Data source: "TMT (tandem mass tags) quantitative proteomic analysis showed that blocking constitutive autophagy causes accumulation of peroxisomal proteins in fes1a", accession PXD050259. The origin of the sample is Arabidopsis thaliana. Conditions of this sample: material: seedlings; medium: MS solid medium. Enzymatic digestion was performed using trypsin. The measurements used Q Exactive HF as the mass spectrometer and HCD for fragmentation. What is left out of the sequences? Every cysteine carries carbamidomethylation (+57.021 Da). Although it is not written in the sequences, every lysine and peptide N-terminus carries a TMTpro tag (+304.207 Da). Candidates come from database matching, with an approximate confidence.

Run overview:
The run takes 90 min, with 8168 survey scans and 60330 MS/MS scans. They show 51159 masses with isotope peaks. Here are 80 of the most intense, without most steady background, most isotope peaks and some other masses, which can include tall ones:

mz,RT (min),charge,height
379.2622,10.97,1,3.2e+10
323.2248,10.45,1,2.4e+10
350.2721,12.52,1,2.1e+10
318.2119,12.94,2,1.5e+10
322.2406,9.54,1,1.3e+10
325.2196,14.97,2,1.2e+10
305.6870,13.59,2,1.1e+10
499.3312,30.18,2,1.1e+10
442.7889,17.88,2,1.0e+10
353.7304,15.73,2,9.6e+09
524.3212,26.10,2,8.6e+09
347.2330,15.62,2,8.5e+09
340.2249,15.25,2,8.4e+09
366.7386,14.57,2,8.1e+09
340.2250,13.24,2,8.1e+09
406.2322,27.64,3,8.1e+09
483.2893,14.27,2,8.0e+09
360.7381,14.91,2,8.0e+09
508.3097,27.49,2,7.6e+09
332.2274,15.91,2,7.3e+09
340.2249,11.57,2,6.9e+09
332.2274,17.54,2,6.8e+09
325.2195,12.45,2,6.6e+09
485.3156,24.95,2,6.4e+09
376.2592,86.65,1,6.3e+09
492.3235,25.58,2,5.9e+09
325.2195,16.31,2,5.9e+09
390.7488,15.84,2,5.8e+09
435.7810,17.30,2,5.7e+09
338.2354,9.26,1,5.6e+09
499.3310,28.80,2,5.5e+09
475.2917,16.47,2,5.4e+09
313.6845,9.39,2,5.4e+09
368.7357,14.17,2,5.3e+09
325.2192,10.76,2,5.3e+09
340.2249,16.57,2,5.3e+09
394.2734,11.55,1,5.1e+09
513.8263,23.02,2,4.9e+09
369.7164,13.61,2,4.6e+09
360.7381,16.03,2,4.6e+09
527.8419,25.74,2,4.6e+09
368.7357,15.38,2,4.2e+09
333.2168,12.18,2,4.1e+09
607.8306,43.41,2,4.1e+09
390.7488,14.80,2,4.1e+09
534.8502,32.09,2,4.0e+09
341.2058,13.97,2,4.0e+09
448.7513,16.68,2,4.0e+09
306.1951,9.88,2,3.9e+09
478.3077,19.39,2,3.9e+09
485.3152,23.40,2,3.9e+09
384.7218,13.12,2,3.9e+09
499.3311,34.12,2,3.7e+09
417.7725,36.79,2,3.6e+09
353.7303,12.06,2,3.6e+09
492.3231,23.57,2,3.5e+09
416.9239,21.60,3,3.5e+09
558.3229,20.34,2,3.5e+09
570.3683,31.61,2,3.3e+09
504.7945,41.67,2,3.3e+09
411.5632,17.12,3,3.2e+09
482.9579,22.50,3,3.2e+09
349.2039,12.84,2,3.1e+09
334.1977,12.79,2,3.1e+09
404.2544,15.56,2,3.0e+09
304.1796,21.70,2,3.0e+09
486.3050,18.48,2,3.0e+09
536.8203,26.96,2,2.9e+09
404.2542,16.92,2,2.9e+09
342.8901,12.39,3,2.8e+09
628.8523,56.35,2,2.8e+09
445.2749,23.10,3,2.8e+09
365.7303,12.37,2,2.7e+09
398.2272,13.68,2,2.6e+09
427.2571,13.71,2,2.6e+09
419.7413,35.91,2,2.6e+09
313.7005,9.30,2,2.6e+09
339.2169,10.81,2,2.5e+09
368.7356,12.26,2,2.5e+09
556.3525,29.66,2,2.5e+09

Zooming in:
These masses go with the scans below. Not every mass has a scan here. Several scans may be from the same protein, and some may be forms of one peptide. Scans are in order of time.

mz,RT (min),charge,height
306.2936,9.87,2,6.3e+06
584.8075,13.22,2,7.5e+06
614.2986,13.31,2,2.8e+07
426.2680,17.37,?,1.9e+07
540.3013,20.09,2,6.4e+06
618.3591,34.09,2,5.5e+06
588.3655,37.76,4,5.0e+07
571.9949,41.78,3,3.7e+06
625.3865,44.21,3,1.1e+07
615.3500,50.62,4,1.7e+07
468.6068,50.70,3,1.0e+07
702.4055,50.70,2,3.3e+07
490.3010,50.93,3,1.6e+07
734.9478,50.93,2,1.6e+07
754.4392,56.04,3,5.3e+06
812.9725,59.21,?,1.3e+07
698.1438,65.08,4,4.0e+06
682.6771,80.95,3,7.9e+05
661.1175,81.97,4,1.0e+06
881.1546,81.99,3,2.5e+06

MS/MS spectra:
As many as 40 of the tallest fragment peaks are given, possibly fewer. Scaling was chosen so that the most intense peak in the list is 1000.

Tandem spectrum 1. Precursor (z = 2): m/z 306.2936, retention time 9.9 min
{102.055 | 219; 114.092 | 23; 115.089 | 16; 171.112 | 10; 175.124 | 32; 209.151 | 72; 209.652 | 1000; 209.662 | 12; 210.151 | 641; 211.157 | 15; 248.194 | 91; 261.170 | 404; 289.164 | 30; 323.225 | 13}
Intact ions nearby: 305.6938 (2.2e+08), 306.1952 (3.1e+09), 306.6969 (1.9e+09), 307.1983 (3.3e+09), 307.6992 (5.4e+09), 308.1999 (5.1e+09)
Explained peaks: none made
Proposed peptide: not identified

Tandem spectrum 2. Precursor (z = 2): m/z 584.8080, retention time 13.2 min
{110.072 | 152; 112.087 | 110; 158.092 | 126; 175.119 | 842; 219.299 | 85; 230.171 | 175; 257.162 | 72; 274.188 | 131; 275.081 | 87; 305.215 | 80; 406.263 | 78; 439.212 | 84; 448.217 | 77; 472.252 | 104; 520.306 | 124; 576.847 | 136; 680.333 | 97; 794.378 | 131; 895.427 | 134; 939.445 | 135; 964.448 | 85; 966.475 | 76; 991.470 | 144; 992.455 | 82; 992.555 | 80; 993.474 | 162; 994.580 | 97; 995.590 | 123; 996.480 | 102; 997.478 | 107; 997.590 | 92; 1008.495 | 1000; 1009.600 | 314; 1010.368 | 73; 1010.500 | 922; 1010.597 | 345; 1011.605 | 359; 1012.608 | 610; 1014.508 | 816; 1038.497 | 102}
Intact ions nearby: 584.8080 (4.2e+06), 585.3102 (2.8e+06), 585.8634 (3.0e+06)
Explained peaks: y1 +R 175.119; y2 +V 274.188; b1 +T 406.263; b2 +N 520.306; b3 +C 680.333; b4 +N 794.378; b5 +T 895.427; y1-NH3 158.092; y2-NH3 257.162; y4-NH3 472.252; immonium R-NH3 112.087; intact tag 305.215
Proposed peptide: TNCNTVR
Conf.: secure, 99%

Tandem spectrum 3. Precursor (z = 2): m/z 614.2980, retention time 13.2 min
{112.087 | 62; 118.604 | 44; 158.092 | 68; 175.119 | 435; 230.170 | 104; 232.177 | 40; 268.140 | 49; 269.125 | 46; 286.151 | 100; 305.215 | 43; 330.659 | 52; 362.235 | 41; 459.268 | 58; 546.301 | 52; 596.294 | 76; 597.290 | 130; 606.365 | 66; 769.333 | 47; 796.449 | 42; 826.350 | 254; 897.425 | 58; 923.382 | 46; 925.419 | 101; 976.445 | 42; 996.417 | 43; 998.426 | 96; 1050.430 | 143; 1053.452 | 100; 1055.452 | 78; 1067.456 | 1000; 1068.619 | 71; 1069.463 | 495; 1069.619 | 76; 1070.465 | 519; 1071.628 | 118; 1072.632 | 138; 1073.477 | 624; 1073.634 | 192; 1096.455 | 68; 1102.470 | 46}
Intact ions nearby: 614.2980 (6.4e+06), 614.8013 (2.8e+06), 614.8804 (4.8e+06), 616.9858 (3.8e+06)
Explained peaks: y1 +R 175.119; y4 +GVQ 459.268; y5 +S 546.301; b1 +G 362.235; b4 +CCS 769.333; b5 +G 826.350; b6 +V 925.419; y1-NH3 158.092; y2-NH3 286.151; a6 897.425; immonium R-NH3 112.087; intact tag 305.215
Proposed peptide: GCCSGVQR
Conf.: secure, 99%

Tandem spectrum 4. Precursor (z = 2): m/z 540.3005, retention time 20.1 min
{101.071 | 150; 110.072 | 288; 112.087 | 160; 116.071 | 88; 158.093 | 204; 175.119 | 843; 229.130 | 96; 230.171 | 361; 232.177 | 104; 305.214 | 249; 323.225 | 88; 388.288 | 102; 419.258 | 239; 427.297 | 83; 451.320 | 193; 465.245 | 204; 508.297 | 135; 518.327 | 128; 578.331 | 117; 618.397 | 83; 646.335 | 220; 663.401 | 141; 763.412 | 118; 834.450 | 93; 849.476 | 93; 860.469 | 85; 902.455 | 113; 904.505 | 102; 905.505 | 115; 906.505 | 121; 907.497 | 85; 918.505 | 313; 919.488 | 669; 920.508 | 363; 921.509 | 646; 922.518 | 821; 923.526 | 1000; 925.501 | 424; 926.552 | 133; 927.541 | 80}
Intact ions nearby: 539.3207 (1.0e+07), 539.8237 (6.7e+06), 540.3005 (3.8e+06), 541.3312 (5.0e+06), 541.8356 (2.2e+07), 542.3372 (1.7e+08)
Explained peaks: y1 +R 175.119; b1 +C 465.245; b2 +I 578.331; b4 +QG 763.412; b5 +A 834.450; y1-NH3 158.093; y2-NH3 229.130; immonium Q 101.071; immonium R-NH3 112.087; intact tag 305.214
Proposed peptide: CIQGAAR
Conf.: secure, 98%

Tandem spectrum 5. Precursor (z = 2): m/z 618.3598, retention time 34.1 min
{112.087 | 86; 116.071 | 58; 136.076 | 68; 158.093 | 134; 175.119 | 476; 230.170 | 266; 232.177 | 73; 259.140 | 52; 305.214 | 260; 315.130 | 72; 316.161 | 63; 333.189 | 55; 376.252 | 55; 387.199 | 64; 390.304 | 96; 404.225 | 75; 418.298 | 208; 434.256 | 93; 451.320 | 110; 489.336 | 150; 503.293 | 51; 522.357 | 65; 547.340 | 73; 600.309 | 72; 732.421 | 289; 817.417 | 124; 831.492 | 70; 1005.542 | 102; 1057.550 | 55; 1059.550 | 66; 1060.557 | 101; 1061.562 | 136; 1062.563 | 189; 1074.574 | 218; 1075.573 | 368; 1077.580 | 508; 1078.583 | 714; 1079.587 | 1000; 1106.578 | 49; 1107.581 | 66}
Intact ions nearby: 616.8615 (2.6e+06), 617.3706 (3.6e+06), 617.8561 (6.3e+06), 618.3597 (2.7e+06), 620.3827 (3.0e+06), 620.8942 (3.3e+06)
Explained peaks: y1 +R 175.119; y3 +GT 333.189; y4 +A 404.225; y5 +V 503.293; y8 +AEN 817.417; b1 +L 418.298; b2 +A 489.336; b4 +EN 732.421; b5 +V 831.492; y1-NH3 158.093; y2-NH3 259.140; y3-NH3 316.161; y4-NH3 387.199; y6-NH3 600.309; a1 390.304; internal AEN 315.130; immonium R-NH3 112.087; intact tag 305.214
Proposed peptide: LAENVAGTR selected as M+1
Conf.: secure, 99%

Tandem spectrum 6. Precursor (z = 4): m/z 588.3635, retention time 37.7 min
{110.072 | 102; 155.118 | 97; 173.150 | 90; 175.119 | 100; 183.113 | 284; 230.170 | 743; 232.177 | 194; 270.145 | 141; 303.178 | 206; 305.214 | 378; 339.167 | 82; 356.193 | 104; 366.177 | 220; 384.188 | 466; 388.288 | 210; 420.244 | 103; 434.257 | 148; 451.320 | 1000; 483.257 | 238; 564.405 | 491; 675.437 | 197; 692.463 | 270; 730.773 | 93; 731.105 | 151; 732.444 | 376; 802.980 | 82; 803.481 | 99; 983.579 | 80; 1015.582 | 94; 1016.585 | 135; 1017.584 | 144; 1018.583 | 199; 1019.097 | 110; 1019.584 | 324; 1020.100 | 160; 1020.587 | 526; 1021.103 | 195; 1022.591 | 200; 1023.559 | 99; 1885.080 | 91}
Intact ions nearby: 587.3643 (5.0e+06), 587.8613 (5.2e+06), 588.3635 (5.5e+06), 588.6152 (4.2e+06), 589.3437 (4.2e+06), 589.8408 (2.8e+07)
Explained peaks: y1 +K 451.320; b1 +E 434.257; intact tag 305.214
Proposed peptide: EKLEETEKK
Conf.: probable, 90%

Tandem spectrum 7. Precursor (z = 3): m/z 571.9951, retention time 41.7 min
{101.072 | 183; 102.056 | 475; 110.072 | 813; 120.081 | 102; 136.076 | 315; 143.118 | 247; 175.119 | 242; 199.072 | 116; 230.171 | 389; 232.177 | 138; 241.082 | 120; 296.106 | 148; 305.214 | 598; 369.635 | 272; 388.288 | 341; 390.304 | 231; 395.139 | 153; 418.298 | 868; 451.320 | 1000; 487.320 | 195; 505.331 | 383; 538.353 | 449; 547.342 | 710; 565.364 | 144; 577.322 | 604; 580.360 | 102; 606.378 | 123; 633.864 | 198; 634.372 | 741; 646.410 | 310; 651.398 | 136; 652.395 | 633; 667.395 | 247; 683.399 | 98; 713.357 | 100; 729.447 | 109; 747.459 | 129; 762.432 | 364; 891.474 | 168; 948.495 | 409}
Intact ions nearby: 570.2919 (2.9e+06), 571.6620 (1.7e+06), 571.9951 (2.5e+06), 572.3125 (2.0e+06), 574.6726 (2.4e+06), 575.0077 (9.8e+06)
Explained peaks: y1 +K 451.320; y2 +S 538.353; y3 +N 652.395; b1 +L 418.298; b2 +S 505.331; b3 +E 634.372; b4 +Q 762.432; b5 +E 891.474; b6 +G 948.495; b2-H2O 487.320; a1 390.304; a3 606.378; immonium Q 101.072; immonium E 102.056; intact tag 305.214
Proposed peptide: LSEQEGINSK selected as M+1
Conf.: secure, 99%

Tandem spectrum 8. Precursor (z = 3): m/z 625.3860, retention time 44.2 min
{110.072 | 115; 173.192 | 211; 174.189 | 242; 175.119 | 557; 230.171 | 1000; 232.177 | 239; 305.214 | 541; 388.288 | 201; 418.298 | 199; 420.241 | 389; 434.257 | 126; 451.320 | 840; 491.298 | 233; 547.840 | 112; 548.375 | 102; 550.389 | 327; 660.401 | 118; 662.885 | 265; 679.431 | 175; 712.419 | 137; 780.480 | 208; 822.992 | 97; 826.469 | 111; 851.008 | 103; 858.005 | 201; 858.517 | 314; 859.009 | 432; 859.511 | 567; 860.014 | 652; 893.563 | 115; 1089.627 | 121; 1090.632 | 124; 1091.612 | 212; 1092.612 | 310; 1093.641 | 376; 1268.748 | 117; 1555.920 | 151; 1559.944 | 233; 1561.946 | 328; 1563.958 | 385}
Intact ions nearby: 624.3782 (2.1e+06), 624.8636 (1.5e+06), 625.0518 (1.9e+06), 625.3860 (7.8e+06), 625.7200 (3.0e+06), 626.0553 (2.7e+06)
Explained peaks: y1 +K 451.320; y2 +V 550.389; y3 +E 679.431; y4 +T 780.480; y5 +L 893.563; b1 +D 420.241; b3^2+ +KE 491.298; b4^2+ +L 547.840; b6^2+ +TE 662.885; b7^2+ +V 712.419; intact tag 305.214
Proposed peptide: DKELTEVK
Conf.: secure, 99%

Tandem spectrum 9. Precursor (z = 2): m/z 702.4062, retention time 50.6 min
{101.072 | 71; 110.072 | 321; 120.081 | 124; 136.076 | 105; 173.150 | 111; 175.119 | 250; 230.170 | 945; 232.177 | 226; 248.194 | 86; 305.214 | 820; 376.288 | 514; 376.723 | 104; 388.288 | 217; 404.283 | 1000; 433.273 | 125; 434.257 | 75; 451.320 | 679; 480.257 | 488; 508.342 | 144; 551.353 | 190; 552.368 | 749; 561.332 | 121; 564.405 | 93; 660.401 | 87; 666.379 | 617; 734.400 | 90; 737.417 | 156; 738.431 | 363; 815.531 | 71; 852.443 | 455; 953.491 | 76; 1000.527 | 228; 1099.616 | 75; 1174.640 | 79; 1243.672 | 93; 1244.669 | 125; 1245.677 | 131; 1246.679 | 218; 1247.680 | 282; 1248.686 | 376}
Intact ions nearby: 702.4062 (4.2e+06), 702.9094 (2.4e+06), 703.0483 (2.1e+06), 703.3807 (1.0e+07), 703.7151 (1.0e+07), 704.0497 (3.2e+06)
Explained peaks: y1 +K 451.320; y2 +T 552.368; y4 +AD 738.431; y6 +FD 1000.527; b1 +V 404.283; b2 +F 551.353; b3 +D 666.379; b4 +A 737.417; b5 +D 852.443; b6 +T 953.491; a1 376.288; immonium F 120.081; intact tag 305.214
Proposed peptide: VFDADTK
Conf.: probable, 90%

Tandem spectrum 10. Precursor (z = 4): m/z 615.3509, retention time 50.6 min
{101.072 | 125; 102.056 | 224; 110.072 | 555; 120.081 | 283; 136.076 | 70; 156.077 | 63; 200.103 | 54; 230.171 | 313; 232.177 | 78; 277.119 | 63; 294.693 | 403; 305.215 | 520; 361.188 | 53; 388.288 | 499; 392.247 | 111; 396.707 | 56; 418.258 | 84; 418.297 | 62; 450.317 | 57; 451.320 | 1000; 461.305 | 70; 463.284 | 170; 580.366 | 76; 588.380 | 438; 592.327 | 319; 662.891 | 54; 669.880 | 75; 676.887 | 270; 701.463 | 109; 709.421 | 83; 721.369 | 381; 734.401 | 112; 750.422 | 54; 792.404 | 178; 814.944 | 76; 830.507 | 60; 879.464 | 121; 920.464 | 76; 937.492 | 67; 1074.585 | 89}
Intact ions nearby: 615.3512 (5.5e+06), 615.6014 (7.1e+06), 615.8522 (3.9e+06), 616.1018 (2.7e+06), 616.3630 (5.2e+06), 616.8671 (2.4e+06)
Explained peaks: y1 +K 451.320; y2 +H 588.380; y2^2+ 294.693; y3 +L 701.463; y4 +E 830.507; b1 +S 392.247; b2 +A 463.284; b3 +E 592.327; b4 +E 721.369; b5 +A 792.404; b6 +Q 920.464; b7^2+ +K 676.887; b8^2+ +F 750.422; b9^2+ +E 814.944; b10^2+ +E 879.464; internal AQ 200.103; internal FE 277.119; internal KFE 709.421; immonium Q 101.072; immonium E 102.056; immonium H 110.072; immonium F 120.081; intact tag 305.215
Proposed peptide: SAEEAQKFEELHK
Conf.: secure, 99%

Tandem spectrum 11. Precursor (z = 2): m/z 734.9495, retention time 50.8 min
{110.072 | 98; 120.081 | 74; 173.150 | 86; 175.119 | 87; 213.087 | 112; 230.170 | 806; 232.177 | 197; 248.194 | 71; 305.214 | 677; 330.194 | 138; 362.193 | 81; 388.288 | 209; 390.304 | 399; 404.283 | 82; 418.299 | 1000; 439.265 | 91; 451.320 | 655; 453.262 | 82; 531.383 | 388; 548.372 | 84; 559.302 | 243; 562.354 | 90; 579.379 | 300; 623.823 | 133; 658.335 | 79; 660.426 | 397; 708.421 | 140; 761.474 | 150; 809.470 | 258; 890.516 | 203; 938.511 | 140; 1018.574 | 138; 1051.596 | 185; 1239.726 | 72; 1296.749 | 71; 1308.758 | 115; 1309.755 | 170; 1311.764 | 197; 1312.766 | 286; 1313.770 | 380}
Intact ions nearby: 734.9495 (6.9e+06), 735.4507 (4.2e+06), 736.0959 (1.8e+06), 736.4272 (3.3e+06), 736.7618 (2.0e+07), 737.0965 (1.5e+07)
Explained peaks: y1 +K 451.320; y2 +Q 579.379; y3 +E 708.421; y4 +T 809.470; y5 +E 938.511; y6 +L 1051.596; b1 +L 418.299; b2 +L 531.383; b3 +E 660.426; b4 +T 761.474; b5 +E 890.516; b6 +Q 1018.574; y2-NH3 562.354; a1 390.304; intact tag 305.214
Proposed peptide: LLETEQK
Conf.: secure, 99%

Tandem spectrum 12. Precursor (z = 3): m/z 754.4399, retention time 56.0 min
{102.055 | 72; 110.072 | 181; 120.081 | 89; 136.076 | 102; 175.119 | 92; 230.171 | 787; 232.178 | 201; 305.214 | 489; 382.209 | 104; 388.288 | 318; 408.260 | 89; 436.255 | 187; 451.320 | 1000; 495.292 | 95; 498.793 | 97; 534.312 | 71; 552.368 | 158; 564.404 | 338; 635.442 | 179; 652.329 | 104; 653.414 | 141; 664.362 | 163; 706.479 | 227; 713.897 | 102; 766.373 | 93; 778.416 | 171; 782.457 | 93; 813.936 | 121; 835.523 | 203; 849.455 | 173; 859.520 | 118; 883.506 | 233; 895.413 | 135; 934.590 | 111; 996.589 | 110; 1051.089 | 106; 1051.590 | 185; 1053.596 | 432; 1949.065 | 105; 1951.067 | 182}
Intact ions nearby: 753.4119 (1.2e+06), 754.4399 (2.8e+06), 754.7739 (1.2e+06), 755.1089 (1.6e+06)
Explained peaks: y1 +K 451.320; y2 +L 564.404; y3 +A 635.442; y4 +A 706.479; y5 +E 835.523; y6 +V 934.590; b1 +M 436.255; b3 +SE 652.329; b4 +N 766.373; b5 +E 895.413; b6^2+ +K 664.362; b7^2+ +V 713.897; b8^2+ +E 778.416; b9^2+ +A 813.936; b10^2+ +A 849.455; a1 408.260; a2 495.292; immonium E 102.055; intact tag 305.214
Proposed peptide: MSENEKVEAALK
Conf.: secure, 99%

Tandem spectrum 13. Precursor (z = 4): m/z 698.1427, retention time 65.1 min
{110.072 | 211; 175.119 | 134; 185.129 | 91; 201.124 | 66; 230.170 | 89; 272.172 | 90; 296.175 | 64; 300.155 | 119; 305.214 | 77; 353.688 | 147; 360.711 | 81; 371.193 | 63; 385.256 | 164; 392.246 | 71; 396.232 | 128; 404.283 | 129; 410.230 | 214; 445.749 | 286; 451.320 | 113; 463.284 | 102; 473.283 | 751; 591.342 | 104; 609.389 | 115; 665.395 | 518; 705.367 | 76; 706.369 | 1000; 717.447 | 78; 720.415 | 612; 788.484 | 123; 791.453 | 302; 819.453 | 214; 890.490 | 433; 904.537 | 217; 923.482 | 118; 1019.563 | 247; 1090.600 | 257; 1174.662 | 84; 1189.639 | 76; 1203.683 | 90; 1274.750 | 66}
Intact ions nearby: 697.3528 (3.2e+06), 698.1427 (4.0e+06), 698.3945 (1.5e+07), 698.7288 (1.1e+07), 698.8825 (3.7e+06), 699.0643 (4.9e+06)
Explained peaks: y1 +K 451.320; y3 +SA 609.389; immonium H 110.072; intact tag 305.214
Proposed peptide: YESENTHLKDELLSAK
Conf.: uncertain, 60%
Could also be: KPFSLCESTRVRTSFLPR [outside chance, 5%]; other [outside chance, 35%]
More than one peptide fits the precursor and some of the fragments.
Probably mixed in: SAQDIALADLAPTHPIR (3+, m/z 698.39): y1 175.119; y3 385.256; b2 463.284; b3 591.342; b4 706.369; y6 720.415; y7 791.453; b5 819.453; b6 890.490; y8 904.537; y9 1019.563; y10 1090.600; b9 1189.639; y11 1203.683

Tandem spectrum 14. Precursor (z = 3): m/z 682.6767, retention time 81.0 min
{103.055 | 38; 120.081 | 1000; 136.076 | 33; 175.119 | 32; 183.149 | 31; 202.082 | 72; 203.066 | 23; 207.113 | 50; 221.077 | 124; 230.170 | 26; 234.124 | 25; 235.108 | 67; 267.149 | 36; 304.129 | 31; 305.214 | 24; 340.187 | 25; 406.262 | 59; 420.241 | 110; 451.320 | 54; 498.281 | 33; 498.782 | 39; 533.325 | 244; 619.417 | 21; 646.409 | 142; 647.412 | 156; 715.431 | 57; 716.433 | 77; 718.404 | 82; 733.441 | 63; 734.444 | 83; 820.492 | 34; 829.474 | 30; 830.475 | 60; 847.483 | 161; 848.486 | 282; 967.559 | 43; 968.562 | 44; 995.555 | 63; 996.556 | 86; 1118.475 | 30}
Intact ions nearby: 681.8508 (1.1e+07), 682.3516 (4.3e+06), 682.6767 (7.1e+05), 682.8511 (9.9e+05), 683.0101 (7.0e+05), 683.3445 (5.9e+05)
Explained peaks: y1 +R 175.119; y8 1118.475; b1 +T 406.262; b4 +PTN 718.404; internal PLE 340.187; immonium F 120.081; intact tag 305.214
Proposed peptide: TPTNPLEEFFEFDR
Conf.: probable, 90%

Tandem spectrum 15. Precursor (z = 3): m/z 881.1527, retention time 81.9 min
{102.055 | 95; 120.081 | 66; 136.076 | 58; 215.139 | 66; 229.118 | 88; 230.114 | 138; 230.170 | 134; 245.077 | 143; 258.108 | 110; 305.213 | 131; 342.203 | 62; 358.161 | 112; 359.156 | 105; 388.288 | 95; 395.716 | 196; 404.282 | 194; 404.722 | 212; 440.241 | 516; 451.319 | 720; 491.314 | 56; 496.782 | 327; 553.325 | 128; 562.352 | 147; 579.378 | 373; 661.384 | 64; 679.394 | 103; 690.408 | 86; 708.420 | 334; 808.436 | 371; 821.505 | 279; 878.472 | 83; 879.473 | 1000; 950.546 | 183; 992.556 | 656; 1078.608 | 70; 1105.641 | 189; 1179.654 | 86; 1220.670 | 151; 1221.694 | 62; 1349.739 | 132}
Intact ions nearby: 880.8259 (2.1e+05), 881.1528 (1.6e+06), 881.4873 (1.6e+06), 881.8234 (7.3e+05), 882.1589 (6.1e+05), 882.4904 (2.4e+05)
Explained peaks: y1 +K 451.319; y2 +Q 579.378; y3 +E 708.420; y4 +L 821.505; y5 +E 950.546; y6 +Q 1078.608; y7 +T 1179.654; b1 +V 404.282; b2 +S 491.314; b4 +ST 679.394; b5 +E 808.436; b6 +A 879.473; b7 +L 992.556; b8 +I 1105.641; b9 +D 1220.670; y2-NH3 562.352; y3-H2O 690.408; b4-H2O 661.384; internal LT 215.139; internal ID 229.118; internal TQ 230.114; internal DE 245.077; internal QE 258.108; internal LID 342.203; internal IDE 358.161; internal TQE 359.156; immonium E 102.055; intact tag 305.213
Proposed peptide: VSSTEALIDELTQELEQK
Conf.: secure, 99%

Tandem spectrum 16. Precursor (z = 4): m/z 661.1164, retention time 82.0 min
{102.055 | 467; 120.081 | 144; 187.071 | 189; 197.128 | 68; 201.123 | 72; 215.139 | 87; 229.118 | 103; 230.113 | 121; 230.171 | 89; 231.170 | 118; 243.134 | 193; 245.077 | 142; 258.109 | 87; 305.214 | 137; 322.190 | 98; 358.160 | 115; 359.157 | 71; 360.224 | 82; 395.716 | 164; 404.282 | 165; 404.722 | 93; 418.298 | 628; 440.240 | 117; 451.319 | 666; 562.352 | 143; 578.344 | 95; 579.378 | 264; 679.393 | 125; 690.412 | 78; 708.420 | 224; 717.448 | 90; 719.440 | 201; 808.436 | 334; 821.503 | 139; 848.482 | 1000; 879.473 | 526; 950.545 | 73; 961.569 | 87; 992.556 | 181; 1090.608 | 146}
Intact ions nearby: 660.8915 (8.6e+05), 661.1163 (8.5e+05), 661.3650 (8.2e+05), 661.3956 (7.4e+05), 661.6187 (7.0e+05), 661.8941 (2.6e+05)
The same neutral mass as scan 15, in a different charge state and at about the same time. Shared peaks include scan 15's b5, b6, b7, y1, y2, y3, y4 and y5.
Explained peaks: y1 +K 451.319; y2 +Q 579.378; y3 +E 708.420; y4 +L 821.503; y5 +E 950.545; b1 +V 404.282; b3 +SS 578.344; b4 +T 679.393; b5 +E 808.436; b6 +A 879.473; b7 +L 992.556; y2-NH3 562.352; y3-H2O 690.412; internal IDE 358.160; internal TQE 359.157; immonium E 102.055; intact tag 305.214
Proposed peptide: VSSTEALIDELTQELEQK
Conf.: secure, 99%

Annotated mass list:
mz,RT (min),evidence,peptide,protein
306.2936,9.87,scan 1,unknown,-
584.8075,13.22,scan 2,TNCNTVR,LTP5 (or a close relative)
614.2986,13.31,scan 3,GCCSGVQR,LTP5
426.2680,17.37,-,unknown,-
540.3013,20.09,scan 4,CIQGAAR,LTP5 (or a close relative)
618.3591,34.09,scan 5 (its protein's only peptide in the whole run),LAENVAGTR selected as M+1,RPN5A (or a close relative) (rests on one peptide)
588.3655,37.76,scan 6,EKLEETEKK,PICC
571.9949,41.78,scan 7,LSEQEGINSK selected as M+1,PICC
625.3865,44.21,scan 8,DKELTEVK,PICC
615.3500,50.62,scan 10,SAEEAQKFEELHK,PICC
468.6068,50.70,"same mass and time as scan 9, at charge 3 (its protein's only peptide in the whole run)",VFDADTK,RPN5A (rests on one peptide)
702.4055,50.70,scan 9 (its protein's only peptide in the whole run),VFDADTK,RPN5A (rests on one peptide)
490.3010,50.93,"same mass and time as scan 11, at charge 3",LLETEQK,PICC
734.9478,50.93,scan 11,LLETEQK,PICC
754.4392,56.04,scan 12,MSENEKVEAALK,PICC
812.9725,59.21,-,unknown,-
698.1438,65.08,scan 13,YESENTHLKDELLSAK (uncertain),"PICC, if the peptide is right"
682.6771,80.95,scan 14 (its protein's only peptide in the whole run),TPTNPLEEFFEFDR,F24B9.7 (rests on one peptide)
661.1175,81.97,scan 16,VSSTEALIDELTQELEQK,PICC
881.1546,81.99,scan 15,VSSTEALIDELTQELEQK,PICC

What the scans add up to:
- Scans 2, 3 and 4: 3 peptides of Non-specific lipid-transfer protein 5 (LTP5, Q9XFS7). These scans cover residues 52-59, 76-82 and 112-118 of its 118 residues. 2 of the peptides could also come from a close relative.
- Scans 5 and 9: 2 peptides of 26S proteasome non-ATPase regulatory subunit 12 homolog A (RPN5A, Q9FIB6). These scans cover residues 23-31 and 180-186 of its 442 residues. 1 of the peptides could also come from a close relative.
- Scans 6, 7, 8, 10, 11, 12, 15 and 16: 7 peptides of Early endosome antigen (PICC, F4ISU2). These scans cover residues 128-136, 176-183, 210-222, 270-281, 301-325 and 353-362 of its 1333 residues. Scan 13 may belong here too.